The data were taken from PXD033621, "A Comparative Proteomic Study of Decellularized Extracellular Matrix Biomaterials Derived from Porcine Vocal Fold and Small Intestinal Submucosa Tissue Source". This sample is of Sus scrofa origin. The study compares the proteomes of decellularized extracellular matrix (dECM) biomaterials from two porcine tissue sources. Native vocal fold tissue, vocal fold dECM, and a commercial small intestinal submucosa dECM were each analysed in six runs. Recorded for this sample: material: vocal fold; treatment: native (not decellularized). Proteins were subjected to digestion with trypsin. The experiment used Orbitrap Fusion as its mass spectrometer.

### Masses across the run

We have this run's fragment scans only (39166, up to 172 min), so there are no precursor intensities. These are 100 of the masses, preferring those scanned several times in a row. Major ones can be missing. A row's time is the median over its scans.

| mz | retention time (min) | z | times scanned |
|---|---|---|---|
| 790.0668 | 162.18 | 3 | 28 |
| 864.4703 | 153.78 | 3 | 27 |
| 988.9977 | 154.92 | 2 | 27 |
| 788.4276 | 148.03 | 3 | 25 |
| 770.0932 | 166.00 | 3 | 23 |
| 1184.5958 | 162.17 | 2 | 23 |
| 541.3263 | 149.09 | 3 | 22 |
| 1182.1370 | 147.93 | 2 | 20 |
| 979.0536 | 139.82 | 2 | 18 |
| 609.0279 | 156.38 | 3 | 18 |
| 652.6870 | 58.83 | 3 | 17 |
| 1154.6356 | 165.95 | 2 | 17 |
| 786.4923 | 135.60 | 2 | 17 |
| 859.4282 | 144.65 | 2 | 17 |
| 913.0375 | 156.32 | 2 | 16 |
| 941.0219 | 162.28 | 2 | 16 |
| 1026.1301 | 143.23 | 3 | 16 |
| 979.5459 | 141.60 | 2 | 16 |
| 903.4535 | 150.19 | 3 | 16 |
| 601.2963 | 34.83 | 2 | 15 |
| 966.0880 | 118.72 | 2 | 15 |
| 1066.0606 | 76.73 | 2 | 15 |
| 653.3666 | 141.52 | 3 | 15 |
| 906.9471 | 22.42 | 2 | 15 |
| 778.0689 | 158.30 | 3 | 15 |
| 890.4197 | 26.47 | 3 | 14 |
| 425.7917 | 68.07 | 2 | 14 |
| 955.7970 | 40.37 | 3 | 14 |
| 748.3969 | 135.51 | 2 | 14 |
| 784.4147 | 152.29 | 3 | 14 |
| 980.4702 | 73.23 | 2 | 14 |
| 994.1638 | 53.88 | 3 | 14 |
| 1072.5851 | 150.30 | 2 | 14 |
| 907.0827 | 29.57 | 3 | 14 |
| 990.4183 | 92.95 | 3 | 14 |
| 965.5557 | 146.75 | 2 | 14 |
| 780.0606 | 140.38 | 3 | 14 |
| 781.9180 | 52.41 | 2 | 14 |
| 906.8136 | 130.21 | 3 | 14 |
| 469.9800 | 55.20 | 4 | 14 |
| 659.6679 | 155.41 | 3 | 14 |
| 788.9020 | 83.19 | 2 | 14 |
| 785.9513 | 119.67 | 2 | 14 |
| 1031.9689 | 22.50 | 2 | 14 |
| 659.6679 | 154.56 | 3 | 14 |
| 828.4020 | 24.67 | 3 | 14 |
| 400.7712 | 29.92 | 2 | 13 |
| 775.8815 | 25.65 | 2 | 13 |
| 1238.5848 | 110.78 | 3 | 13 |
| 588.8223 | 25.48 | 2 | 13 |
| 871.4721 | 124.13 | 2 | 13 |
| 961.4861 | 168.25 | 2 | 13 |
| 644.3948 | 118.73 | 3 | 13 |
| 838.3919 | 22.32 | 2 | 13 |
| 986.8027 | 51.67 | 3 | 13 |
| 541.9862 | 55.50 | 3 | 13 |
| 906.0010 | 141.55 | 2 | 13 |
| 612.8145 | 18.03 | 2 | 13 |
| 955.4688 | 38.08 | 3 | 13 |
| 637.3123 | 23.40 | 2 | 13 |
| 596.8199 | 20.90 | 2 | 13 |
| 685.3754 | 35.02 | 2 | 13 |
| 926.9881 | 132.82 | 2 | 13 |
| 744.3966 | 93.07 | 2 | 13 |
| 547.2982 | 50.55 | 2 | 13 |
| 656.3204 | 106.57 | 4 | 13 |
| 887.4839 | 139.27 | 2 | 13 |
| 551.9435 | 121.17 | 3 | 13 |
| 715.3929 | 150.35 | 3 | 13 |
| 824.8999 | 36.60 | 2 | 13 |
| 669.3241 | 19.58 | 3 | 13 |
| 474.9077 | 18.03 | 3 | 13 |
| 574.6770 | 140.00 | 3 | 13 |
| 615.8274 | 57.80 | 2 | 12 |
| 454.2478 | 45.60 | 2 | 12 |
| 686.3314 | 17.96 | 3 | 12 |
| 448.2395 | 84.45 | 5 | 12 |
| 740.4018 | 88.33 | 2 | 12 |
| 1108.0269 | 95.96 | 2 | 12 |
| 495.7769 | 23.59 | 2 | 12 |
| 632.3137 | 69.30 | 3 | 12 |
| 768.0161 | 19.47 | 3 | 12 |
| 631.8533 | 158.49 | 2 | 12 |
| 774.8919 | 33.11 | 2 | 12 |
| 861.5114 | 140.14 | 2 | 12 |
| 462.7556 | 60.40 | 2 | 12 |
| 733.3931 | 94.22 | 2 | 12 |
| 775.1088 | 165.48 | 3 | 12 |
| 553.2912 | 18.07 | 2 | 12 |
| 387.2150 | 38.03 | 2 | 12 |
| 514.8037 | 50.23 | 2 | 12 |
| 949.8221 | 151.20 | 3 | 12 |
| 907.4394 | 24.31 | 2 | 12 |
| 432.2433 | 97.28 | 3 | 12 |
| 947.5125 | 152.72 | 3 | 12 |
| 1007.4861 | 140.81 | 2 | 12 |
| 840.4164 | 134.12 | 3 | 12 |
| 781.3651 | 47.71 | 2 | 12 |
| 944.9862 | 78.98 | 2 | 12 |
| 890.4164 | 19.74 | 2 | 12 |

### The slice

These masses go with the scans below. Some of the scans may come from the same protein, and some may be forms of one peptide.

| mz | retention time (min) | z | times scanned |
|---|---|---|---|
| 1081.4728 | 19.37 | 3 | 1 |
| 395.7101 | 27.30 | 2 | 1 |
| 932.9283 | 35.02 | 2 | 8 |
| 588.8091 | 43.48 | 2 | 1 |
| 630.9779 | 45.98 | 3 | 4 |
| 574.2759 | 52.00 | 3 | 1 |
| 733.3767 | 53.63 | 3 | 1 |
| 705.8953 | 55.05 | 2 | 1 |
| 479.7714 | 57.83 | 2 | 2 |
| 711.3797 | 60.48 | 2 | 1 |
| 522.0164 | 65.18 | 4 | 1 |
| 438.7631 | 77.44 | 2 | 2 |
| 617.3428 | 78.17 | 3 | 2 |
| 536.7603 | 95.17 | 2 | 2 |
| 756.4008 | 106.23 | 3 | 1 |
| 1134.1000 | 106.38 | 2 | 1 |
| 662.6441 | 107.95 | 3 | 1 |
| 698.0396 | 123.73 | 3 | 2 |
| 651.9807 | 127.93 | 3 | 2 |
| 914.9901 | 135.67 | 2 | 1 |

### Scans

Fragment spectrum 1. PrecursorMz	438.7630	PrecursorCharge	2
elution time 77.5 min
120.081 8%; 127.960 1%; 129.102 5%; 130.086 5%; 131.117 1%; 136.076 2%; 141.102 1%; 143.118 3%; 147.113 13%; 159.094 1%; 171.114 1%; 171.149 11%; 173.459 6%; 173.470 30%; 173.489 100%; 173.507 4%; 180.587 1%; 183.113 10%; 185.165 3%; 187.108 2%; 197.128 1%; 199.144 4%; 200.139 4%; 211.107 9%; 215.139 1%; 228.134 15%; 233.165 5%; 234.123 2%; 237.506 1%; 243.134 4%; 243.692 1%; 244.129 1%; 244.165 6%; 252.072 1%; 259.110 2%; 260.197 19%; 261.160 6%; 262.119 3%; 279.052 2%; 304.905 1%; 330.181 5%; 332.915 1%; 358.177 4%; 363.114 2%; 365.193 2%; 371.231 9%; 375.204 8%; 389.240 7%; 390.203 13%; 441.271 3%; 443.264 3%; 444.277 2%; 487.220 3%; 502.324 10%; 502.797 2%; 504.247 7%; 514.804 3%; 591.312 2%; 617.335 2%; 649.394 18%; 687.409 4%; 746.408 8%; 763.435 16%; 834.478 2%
Top hit: LNFLEIK [0.99]
Source protein: Myosin-binding protein C, fast-type (A0A8D1L1H3)
Assignments: 260.197 y2 | 649.394 y5 | 763.435 y6 | 228.134 b2 | 390.203 internal FLE | 147.113 y1 | 502.324 y4 | 371.231 y3-H2O | 211.107 b2-NH3 | 746.408 y6-NH3 | 375.204 b3 | 120.081 imm F | 389.240 y3 | 504.247 internal NFLE | 129.102 y1-H2O | 130.086 y1-NH3 | 200.139 a2 | 358.177 b3-NH3 | 617.335 b5

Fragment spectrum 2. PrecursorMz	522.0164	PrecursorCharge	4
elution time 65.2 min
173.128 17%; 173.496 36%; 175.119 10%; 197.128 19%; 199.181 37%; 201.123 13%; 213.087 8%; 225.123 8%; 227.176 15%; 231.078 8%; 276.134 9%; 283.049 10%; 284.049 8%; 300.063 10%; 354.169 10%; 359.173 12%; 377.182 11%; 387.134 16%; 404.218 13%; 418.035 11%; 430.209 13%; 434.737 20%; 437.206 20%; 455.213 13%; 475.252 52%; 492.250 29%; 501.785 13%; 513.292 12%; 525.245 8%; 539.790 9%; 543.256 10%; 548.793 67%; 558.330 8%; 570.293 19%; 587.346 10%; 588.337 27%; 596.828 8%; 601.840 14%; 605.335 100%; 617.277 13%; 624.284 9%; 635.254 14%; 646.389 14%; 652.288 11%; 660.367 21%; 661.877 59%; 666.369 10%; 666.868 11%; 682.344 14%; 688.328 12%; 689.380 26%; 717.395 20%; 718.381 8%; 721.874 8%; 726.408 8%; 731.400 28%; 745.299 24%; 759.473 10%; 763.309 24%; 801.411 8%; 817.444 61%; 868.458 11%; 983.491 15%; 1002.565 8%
Top hit: QFTPC(cm)QLLIDHASSPNKK [0.99]
Source protein: Trifunctional enzyme subunit alpha, mitochondrial (HADHA, Q29554)
Assignments: 605.335 y11++ | 548.793 y10++ | 661.877 y12++ | 199.181 internal LL-CO | 492.250 y9++ | 731.400 y7 | 745.299 b6-H2O | 763.309 b6 | 660.367 y6 | 434.737 y8++ | 717.395 y13-NH3++ | 570.293 y15+++ | 387.134 internal PC(cm)Q | 227.176 internal LL | 983.491 y9 | 635.254 b5 | 359.173 b3-H2O | 868.458 y8 | 377.182 b3 | 539.790 y10-H2O++ | 276.134 b2 | 596.828 y11-NH3++

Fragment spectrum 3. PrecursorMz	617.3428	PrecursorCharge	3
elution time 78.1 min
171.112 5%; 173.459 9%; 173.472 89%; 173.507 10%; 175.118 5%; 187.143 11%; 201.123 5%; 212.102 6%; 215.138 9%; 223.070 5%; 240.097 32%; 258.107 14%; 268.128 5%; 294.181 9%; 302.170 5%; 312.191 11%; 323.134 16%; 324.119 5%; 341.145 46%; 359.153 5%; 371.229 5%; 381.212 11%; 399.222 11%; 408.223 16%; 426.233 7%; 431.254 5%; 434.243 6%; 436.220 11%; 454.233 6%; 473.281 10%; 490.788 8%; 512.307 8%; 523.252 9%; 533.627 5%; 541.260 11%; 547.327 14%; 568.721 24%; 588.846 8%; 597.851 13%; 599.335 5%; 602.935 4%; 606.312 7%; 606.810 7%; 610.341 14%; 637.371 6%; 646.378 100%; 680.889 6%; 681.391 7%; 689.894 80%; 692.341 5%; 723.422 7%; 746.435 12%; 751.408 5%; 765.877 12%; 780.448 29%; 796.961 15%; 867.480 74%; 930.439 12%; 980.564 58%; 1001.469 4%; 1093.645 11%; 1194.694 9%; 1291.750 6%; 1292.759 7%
Top hit: EQTLSPTIISGLHNIAR [0.99]
Source protein: Protein transport protein Sec31A (SEC31A, A0A4X1TIM3)
Assignments: 646.378 y12++ | 689.894 y13++ | 867.480 y8 | 980.564 y9 | 341.145 b3-H2O | 240.097 b2-H2O | 780.448 y7 | 796.961 y15++ | 547.327 y10++ | 610.341 y5 | 258.107 b2 | 597.851 y11++ | 746.435 y14++ | 1093.645 y10 | 187.143 internal TL-CO | 399.222 internal TLSP | 312.191 internal PTI | 541.260 b5-H2O | 473.281 y4 | 215.138 internal TL | 294.181 internal PTI-H2O | 1194.694 y11 | 512.307 internal PTIIS | 490.788 y9++ | 588.846 y11-H2O++ | 681.391 y13-H2O++ iso1 | 1292.759 y12 iso1 | 723.422 y6 | 680.889 y13-H2O++ | 1291.750 y12 | 637.371 y12-H2O++ | 434.243 y8++ | 454.233 b4-H2O | 359.153 b3 | 302.170 internal TLS | 371.229 internal IISG | 175.118 y1 | 201.123 internal LS | 171.112 internal GL

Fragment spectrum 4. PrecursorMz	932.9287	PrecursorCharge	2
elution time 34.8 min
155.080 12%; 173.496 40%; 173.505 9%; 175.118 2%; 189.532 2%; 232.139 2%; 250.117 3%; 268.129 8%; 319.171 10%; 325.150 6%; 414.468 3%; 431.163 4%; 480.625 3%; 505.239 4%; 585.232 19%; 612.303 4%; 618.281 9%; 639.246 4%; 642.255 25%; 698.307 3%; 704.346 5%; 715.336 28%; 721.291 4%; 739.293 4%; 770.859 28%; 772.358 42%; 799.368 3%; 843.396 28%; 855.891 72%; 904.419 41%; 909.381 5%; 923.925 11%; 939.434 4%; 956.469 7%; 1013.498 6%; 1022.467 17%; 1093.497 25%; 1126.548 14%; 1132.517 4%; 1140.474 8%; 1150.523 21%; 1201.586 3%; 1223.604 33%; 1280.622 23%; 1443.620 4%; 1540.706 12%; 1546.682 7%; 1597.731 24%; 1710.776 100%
Top hit: none found

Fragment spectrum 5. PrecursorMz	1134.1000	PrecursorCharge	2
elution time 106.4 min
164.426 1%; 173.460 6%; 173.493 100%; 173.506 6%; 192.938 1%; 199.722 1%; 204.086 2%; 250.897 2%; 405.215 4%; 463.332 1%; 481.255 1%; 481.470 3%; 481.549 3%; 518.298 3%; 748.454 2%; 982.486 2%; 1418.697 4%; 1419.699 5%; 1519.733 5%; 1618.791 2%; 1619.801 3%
Top hit: EPPVLIVTPLEDQQVYVGDR [0.60]; alternatively another sequence or form [0.40]
Source protein: Myosin-binding protein C, fast-type (A0A8D1L1H3), if the peptide is right
Assignments: 1519.733 y13 | 1419.699 y12 iso1 | 405.215 b4-H2O | 1418.697 y12 | 518.298 b5-H2O | 1619.801 y14 iso1 | 1618.791 y14 | 748.454 b7

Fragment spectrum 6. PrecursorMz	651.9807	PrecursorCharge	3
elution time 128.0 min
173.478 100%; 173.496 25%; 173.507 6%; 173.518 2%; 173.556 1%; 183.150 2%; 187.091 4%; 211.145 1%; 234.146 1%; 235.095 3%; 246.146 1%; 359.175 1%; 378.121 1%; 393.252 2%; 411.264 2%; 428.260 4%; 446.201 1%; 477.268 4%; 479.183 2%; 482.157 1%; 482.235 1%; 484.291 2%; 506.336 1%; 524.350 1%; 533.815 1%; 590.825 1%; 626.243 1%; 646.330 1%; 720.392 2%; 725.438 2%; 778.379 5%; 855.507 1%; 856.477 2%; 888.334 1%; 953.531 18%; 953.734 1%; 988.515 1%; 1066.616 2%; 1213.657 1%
Top hit: MMDFDTFLPMLQHISK [0.99]
Source protein: Myosin light chain 3 (MYL3, A0A8D1E7N7)
Assignments: 953.531 y8 | 477.268 y8++ | 235.095 a2 | 1066.616 y9 | 856.477 y7 | 725.438 y6 | 484.291 y4 | 378.121 b3 | 234.146 y2 | 533.815 y9++ | 888.334 b7

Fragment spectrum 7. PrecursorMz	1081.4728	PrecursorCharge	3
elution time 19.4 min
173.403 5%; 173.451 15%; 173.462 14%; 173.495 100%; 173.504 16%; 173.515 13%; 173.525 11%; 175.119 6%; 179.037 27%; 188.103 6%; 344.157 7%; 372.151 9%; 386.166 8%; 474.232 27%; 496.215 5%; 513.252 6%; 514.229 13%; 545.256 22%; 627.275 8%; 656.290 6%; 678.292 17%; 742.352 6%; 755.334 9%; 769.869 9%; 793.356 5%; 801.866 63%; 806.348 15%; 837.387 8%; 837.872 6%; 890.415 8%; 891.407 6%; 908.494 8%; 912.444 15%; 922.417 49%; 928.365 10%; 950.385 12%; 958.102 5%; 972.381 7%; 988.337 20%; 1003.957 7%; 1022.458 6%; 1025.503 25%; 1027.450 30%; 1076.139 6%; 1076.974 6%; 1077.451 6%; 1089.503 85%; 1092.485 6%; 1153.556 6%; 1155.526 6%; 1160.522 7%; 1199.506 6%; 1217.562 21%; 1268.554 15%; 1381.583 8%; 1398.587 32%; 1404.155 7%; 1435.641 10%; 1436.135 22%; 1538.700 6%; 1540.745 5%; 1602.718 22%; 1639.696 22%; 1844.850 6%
Top hit: unassigned

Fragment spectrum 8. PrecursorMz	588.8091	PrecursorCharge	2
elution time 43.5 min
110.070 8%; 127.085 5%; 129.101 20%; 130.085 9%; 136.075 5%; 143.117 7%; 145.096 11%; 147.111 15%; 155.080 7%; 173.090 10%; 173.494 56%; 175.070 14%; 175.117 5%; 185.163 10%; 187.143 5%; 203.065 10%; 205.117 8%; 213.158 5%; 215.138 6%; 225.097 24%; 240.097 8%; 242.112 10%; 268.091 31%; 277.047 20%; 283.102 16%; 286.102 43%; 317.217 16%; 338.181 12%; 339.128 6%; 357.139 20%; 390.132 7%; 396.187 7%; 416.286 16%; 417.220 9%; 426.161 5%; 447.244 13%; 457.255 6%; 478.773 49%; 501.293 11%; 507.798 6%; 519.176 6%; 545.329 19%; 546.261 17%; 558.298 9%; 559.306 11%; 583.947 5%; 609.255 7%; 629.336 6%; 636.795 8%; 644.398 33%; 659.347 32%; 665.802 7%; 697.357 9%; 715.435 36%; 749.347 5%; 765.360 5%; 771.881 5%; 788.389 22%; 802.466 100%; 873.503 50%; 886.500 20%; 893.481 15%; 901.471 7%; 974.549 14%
Top hit: DSTASAVEVGLK [0.99]
Source protein: Trifunctional enzyme subunit alpha, mitochondrial (HADHA, Q29554)
Assignments: 802.466 y8 | 873.503 y9 | 478.773 y10-H2O++ | 286.102 b3-H2O | 715.435 y7 | 644.398 y6 | 129.101 y1-H2O | 357.139 b4-H2O | 545.329 y5 | 317.217 y3 | 416.286 y4 | 147.111 y1 | 974.549 y10 | 175.070 a2 | 145.096 internal TA-CO | 203.065 b2 | 173.090 internal TA | 130.085 y1-NH3 | 155.080 internal TA-H2O

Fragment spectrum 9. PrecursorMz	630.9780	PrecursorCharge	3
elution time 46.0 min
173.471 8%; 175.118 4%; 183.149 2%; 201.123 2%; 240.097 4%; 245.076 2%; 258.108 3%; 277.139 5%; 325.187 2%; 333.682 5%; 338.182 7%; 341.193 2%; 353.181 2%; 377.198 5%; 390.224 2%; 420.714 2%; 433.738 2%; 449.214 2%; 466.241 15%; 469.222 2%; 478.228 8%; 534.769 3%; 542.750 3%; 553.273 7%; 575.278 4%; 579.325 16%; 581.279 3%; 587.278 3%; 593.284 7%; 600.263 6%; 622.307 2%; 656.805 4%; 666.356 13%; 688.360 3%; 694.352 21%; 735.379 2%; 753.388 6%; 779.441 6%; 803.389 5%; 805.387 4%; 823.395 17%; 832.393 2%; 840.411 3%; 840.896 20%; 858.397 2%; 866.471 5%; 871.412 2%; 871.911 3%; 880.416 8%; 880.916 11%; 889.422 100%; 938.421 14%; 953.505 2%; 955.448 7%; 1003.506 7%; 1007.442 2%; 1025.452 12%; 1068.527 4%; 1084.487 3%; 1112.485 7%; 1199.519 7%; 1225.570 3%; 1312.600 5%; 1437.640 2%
Top hit: IPSRPDISSDEDIQYR [0.99]
Source protein: Trifunctional enzyme subunit alpha, mitochondrial (HADHA, Q29554)
Assignments: 889.422 y15++ | 694.352 y5 | 840.896 y14++ | 823.395 y6 | 579.325 y4 | 466.241 y3 | 938.421 y7 | 666.356 b6 | 1025.452 y8 | 880.916 y15-NH3++ | 880.416 y15-H2O++ | 338.182 y2 | 553.273 internal PSRPD | 1112.485 y9 | 593.284 y15+++ | 779.441 b7 | 333.682 b6++ | 866.471 b8 | 1312.600 b12 | 656.805 b12++ | 1068.527 b10 | 175.118 y1 | 805.387 y6-H2O | 534.769 b10++ | 1225.570 y10 | 201.123 internal IS | 953.505 b9 | 183.149 a2 | 341.193 internal PSR | 1437.640 y12 | 390.224 b7++ | 449.214 y3-NH3 | 245.076 internal DE | 433.738 b8++ | 1007.442 y8-H2O

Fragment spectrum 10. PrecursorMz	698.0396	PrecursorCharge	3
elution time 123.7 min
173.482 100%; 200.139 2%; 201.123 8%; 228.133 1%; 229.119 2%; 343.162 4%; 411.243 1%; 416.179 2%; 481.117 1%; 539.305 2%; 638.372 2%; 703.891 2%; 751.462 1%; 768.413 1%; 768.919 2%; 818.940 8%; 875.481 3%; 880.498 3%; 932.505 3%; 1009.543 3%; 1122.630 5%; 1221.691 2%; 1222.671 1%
Top hit: DINITEGQVLEEIVQHVR [0.99]
Source protein: Acyl-CoA synthetase short-chain family member 3, mitochondrial (A0A480TKZ3)
Assignments: 201.123 a2 | 818.940 y14++ | 1122.630 y9 | 343.162 b3 | 880.498 y7 | 1009.543 y8 | 932.505 y16++ | 875.481 y15++ | 703.891 y12++ | 229.119 b2 | 638.372 y5 | 416.179 internal TEGQ | 768.919 y13++ iso1 | 539.305 y4 | 1221.691 y10 | 411.243 y3 | 768.413 y13++ | 751.462 y6

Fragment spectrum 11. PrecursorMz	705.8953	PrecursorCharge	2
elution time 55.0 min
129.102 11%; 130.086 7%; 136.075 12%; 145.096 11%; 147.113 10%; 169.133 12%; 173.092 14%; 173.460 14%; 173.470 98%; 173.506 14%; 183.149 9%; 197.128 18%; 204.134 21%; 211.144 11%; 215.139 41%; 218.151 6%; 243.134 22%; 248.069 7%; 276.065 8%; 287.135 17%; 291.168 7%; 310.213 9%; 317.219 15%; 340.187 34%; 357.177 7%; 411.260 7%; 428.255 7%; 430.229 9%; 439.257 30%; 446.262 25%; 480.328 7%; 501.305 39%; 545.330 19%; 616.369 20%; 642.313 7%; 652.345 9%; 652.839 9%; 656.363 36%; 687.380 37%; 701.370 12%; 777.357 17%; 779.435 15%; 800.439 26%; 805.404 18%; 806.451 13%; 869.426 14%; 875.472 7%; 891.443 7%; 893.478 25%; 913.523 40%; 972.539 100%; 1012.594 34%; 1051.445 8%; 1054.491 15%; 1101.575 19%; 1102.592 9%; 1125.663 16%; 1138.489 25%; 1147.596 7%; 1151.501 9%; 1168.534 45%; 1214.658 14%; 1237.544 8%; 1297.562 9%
Top hit: VPLEPSTSVPLSGK [0.99]
Source protein: E3 ubiquitin/ISG15 ligase TRIM25 (TRIM25, A0A8D0RB89)
Assignments: 972.539 y10 | 501.305 y5 | 656.363 y13++ | 340.187 internal PLE | 439.257 b4 | 204.134 y2 | 1101.575 y11 | 197.128 b2 | 1214.658 y12 | 169.133 a2 | 129.102 y1-H2O | 147.113 y1 | 310.213 b3 | 875.472 y9 | 411.260 a4 | 291.168 y3 | 130.086 y1-NH3

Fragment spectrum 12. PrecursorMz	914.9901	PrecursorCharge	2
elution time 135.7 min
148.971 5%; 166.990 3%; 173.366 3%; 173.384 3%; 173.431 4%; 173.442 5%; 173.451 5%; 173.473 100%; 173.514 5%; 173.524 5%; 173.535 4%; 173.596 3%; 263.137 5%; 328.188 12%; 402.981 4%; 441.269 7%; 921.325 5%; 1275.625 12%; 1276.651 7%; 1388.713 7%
Top hit: DVLILGGGDGGILC(cm)EIVK [0.60]; alternatively another sequence or form [0.40]
Source protein: Spermine synthase (A0A8D0Q843), if the peptide is right
Assignments: 1275.625 y13 | 328.188 b3 | 1388.713 y14 | 441.269 b4

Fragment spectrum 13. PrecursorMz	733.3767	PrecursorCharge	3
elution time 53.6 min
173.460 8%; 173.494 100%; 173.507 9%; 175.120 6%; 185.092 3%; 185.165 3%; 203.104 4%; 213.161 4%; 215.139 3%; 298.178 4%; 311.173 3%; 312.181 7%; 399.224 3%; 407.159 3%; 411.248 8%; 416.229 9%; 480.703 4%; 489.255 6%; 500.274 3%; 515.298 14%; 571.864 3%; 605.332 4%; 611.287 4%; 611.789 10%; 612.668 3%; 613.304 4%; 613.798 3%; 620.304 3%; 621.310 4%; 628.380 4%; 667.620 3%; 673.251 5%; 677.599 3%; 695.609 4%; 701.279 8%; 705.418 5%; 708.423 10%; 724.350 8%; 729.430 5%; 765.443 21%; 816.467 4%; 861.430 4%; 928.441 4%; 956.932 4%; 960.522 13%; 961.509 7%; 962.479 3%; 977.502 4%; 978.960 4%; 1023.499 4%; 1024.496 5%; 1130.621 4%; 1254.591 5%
Top hit: TTITTTTSSSSGLGSSTIVGSPR [0.90]
Source protein: Myeloid associated differentiation marker (MYADM, A0A8D1RZD6)
Assignments: 515.298 y5 | 960.522 y10 | 416.229 y4 | 175.120 y1 | 729.430 y7 | 203.104 b2 | 628.380 y6 | 816.467 y8 | 298.178 b3-H2O | 1130.621 y12 | 500.274 b5-H2O | 185.092 b2-H2O | 399.224 b4-H2O

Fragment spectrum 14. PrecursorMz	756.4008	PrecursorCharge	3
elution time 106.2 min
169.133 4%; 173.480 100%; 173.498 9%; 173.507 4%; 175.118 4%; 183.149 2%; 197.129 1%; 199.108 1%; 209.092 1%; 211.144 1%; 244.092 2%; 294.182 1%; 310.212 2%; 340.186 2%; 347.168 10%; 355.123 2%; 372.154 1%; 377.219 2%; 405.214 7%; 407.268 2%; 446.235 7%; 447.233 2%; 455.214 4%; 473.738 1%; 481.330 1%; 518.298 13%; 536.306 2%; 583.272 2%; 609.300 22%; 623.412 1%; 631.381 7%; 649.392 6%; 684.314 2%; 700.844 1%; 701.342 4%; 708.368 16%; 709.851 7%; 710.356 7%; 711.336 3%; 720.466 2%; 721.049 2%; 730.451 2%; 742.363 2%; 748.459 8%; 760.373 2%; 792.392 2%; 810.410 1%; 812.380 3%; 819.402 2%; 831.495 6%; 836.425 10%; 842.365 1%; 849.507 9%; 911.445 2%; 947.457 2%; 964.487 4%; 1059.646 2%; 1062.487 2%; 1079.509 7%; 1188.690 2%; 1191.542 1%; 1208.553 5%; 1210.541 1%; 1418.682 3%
Top hit: EPPVLIVTPLEDQQVYVGDR [0.99]
Source protein: Myosin-binding protein C, fast-type (A0A8D1L1H3)
Assignments: 609.300 y5 | 708.368 y6 | 518.298 b5-H2O | 347.168 y3 | 836.425 y7 | 849.507 b8 | 748.459 b7 | 446.235 y4 | 710.356 y12++ iso1 | 631.381 b6-H2O | 709.851 y12++ | 1079.509 y9 | 405.214 b4-H2O | 649.392 b6 | 831.495 b8-H2O | 1208.553 y10 | 169.133 internal PV-CO | 964.487 y8 | 455.214 internal PLED | 701.342 y12-NH3++ | 175.118 y1 | 1418.682 y12 | 536.306 b5 | 340.186 internal PLE | 947.457 y8-NH3 | 760.373 y13++ | 183.149 internal PL-CO | 730.451 b7-H2O | 583.272 internal PLEDQ | 819.402 y7-NH3 | 310.212 internal PVL | 1062.487 y9-NH3 | 1188.690 b11 | 407.268 internal PPVL | 1059.646 b10 | 720.466 a7 | 244.092 internal DQ | 209.092 b2-H2O | 294.182 internal PPV | 197.129 internal PV | 199.108 a2 | 700.844 y12-H2O++ | 473.738 y8-H2O++ | 372.154 internal DQQ | 211.144 internal PL | 623.412 internal PVLIVT

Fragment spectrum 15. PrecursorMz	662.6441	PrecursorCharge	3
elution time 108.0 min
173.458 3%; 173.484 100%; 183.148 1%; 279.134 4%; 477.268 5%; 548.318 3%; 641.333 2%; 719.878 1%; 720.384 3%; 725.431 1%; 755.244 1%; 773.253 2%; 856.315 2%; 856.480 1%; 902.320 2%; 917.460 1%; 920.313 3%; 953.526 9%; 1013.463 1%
Relative to scan 6, this peptide measures about 31.99 Da heavier. Recurring here: that scan's y6, y7, y8 and y8++. Shifted by that mass: that scan's b7 to 920.313.
Top hit: M(ox)M(ox)DFDTFLPMLQHISK [0.90]
Source protein: Myosin light chain 3 (MYL3, A0A8D1E7N7)
Assignments: 953.526 y8 | 477.268 y8++ | 920.313 b7 | 856.315 b7-CH4SO | 773.253 b6 | 902.320 b7-H2O | 725.431 y6 | 856.480 y7 | 755.244 b6-H2O

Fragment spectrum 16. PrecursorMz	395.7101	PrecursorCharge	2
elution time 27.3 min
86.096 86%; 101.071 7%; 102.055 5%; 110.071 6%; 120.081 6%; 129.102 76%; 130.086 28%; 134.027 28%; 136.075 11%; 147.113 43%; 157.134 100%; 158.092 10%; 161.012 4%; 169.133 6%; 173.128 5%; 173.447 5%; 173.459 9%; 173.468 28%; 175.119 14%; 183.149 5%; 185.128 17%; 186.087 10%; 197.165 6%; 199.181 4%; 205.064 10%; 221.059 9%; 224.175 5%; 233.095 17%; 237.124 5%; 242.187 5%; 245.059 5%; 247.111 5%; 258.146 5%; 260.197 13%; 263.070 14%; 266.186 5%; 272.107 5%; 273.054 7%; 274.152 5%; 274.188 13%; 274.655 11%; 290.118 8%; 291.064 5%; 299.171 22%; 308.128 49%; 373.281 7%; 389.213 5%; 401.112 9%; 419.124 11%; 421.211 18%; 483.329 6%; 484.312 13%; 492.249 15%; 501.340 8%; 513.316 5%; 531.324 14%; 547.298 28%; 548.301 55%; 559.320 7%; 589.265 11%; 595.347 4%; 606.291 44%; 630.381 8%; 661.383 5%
Top hit: ALNALC(cm)K [0.99]
Source protein: Enoyl-CoA hydratase, mitochondrial (ECHS1, A0A287AA21)
Assignments: 157.134 a2 | 86.096 imm L/I | 129.102 y1-H2O | 308.128 y2 | 606.291 y5 | 147.113 y1 | 130.086 y1-NH3 | 299.171 b3 | 421.211 y3 | 185.128 b2 | 492.249 y4 | 589.265 y5-NH3 | 158.092 internal NA-CO | 186.087 internal NA | 290.118 y2-H2O

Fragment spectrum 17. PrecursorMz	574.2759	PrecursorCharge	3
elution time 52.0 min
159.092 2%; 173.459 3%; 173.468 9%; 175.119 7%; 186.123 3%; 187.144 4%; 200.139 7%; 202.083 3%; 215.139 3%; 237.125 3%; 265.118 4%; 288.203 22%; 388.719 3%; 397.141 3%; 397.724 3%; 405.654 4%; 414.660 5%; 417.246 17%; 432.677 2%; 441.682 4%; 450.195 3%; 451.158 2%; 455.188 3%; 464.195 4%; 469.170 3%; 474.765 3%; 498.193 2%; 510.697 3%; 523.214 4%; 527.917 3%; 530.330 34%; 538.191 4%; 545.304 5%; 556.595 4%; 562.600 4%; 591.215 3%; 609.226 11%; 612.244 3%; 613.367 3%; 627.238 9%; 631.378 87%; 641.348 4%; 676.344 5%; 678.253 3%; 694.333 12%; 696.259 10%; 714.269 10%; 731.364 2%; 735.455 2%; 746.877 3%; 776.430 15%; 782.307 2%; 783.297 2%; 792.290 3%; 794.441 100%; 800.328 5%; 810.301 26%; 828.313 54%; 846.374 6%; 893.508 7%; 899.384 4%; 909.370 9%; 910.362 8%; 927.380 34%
Top hit: ESHDSASNVYTLELR [0.99]
Source protein: Myosin-binding protein C, fast-type (A0A8D1L1H3)
Assignments: 794.441 y6 | 631.378 y5 | 828.313 b8 | 927.380 b9 | 530.330 y4 | 810.301 b8-H2O | 288.203 y2 | 417.246 y3 | 776.430 y6-H2O | 609.226 b6-H2O | 696.259 b7-H2O | 714.269 b7 | 909.370 b9-H2O | 627.238 b6 | 910.362 b9-NH3 | 175.119 y1 | 893.508 y7 | 414.660 b8++ | 405.654 b8-H2O++ | 538.191 b5-H2O | 464.195 b9++ | 187.144 internal TL-CO | 899.384 a9 | 265.118 internal YT | 215.139 internal TL | 237.125 internal YT-CO | 202.083 internal SN | 388.719 y6-H2O++ | 455.188 b9-H2O++ | 613.367 y5-H2O | 469.170 b4 | 397.724 y6++ | 451.158 b4-H2O

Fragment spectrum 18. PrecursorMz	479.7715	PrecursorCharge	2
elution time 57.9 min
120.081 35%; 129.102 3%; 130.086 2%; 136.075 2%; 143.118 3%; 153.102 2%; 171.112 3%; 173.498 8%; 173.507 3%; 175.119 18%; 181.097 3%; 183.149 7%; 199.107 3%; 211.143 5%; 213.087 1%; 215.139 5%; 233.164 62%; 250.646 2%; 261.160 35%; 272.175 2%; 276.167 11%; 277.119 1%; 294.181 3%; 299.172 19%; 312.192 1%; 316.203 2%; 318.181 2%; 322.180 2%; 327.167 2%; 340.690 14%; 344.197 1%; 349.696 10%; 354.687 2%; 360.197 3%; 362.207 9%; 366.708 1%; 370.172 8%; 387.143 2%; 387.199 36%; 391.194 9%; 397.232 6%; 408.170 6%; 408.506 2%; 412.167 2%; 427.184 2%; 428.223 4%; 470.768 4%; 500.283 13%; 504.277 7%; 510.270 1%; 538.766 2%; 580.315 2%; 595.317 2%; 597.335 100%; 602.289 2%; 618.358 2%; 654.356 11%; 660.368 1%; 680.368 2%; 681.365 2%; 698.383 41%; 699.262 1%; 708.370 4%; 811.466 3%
Top hit: FLTPLPDR [0.99]
Source protein: Myosin-binding protein C, fast-type (A0A8D1L1H3)
Assignments: 597.335 y5 | 233.164 a2 | 698.383 y6 | 387.199 y3 | 261.160 b2 | 120.081 imm F | 299.172 y5++ | 175.119 y1 | 340.690 y6-H2O++ | 500.283 y4 | 349.696 y6++ | 362.207 b3 | 370.172 y3-NH3 | 183.149 internal PL-CO | 397.232 y7-H2O++ | 215.139 internal LT | 211.143 internal PL | 470.768 parent-H2O++ | 811.466 y7 | 181.097 internal TP-H2O | 294.181 internal LTP-H2O | 199.107 internal TP | 171.112 internal TP-CO | 680.368 y6-H2O | 250.646 y4++ | 312.192 internal LTP | 344.197 b3-H2O | 213.087 internal PD

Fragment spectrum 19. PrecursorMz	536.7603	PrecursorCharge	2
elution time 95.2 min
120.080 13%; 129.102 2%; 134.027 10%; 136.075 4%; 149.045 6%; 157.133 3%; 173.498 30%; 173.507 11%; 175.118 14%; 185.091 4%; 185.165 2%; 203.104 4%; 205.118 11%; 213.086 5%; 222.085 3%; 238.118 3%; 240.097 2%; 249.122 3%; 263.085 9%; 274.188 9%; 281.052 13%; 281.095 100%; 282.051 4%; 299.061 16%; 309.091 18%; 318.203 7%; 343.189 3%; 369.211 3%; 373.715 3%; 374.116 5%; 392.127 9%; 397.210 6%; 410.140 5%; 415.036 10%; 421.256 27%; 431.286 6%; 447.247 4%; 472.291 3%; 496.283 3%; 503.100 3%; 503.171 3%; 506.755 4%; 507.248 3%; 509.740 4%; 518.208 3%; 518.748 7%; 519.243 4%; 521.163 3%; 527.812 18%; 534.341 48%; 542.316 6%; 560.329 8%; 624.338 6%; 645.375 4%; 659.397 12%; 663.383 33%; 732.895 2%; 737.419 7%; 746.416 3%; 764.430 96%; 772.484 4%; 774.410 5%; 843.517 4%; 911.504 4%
Top hit: C(cm)FTELFVR [0.99]
Source protein: Myosin-binding protein C, fast-type (A0A8D1L1H3)
Assignments: 281.095 a2 | 764.430 y6 | 534.341 y4 | 663.383 y5 | 421.256 y3 | 309.091 b2 | 175.118 y1 | 120.080 imm F | 134.027 a1 | 392.127 b3-H2O | 274.188 y2 | 410.140 b3 | 447.247 y7-H2O++ | 911.504 y7 | 645.375 y5-H2O | 746.416 y6-H2O | 249.122 internal FT | 373.715 y6-H2O++

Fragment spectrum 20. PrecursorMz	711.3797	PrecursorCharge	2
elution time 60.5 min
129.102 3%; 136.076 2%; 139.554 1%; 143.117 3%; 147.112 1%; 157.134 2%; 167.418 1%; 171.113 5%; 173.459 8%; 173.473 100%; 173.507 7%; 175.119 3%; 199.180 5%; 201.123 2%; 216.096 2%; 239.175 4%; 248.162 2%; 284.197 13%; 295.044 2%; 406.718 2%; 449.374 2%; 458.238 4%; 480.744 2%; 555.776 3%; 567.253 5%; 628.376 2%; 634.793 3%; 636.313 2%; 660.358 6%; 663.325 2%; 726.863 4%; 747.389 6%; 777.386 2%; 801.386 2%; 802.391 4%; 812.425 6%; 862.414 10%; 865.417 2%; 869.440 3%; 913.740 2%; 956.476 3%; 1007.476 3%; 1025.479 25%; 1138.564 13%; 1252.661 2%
Top hit: VAIIYDSPVTDTK [0.99]
Source protein: Acyl-CoA synthetase short-chain family member 3, mitochondrial (A0A480TKZ3)
Assignments: 1025.479 y9 | 1138.564 y10 | 284.197 b3 | 862.414 y8 | 747.389 y7 | 660.358 y6 | 171.113 b2 | 129.102 y1-H2O | 143.117 a2 | 1007.476 y9-H2O | 136.076 imm Y | 248.162 y2 | 147.112 y1

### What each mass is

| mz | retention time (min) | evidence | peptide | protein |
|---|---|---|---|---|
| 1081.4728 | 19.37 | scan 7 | unlabelled | - |
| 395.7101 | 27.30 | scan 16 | ALNALC(cm)K | ECHS1 |
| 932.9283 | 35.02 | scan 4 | unlabelled | - |
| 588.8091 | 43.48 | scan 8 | DSTASAVEVGLK | HADHA |
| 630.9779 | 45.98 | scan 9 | IPSRPDISSDEDIQYR | HADHA |
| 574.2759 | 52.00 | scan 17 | ESHDSASNVYTLELR | Myosin-binding protein C, fast-type (A0A8D1L1H3) |
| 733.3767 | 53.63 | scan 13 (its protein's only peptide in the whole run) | TTITTTTSSSSGLGSSTIVGSPR | MYADM (rests on one peptide) |
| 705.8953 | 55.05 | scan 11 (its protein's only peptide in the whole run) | VPLEPSTSVPLSGK | TRIM25 (rests on one peptide) |
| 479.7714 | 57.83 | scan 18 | FLTPLPDR | Myosin-binding protein C, fast-type (A0A8D1L1H3) |
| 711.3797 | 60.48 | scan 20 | VAIIYDSPVTDTK | Acyl-CoA synthetase short-chain family member 3, mitochondrial (A0A480TKZ3) |
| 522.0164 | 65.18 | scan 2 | QFTPC(cm)QLLIDHASSPNKK | HADHA |
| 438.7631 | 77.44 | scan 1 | LNFLEIK | Myosin-binding protein C, fast-type (A0A8D1L1H3) |
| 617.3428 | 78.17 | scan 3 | EQTLSPTIISGLHNIAR | SEC31A |
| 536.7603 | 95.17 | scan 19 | C(cm)FTELFVR | Myosin-binding protein C, fast-type (A0A8D1L1H3) |
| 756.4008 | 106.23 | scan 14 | EPPVLIVTPLEDQQVYVGDR | Myosin-binding protein C, fast-type (A0A8D1L1H3) |
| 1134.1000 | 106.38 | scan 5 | EPPVLIVTPLEDQQVYVGDR (uncertain) | Myosin-binding protein C, fast-type (A0A8D1L1H3), if the peptide is right |
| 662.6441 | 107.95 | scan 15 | M(ox)M(ox)DFDTFLPMLQHISK | MYL3 |
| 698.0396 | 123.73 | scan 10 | DINITEGQVLEEIVQHVR | Acyl-CoA synthetase short-chain family member 3, mitochondrial (A0A480TKZ3) |
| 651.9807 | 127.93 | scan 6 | MMDFDTFLPMLQHISK | MYL3 |
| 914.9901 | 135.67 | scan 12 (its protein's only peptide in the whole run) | DVLILGGGDGGILC(cm)EIVK (uncertain) | Spermine synthase (A0A8D0Q843), if the peptide is right (rests on one peptide) |

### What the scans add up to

- Scans 1, 14, 17, 18 and 19: 5 peptides of Myosin-binding protein C, fast-type (A0A8D1L1H3). These scans cover residues 108-122, 314-341, 502-508 and 1029-1036 of its 1190 residues. Scan 5 may belong here too.
- Scans 2, 8 and 9: 3 peptides of Trifunctional enzyme subunit alpha, mitochondrial (HADHA, Q29554). These scans cover residues 520-531, 661-676 and 743-760 of its 763 residues.
- Scans 10 and 20: 2 peptides of Acyl-CoA synthetase short-chain family member 3, mitochondrial (A0A480TKZ3). These scans cover residues 128-140 and 606-623 of its 686 residues.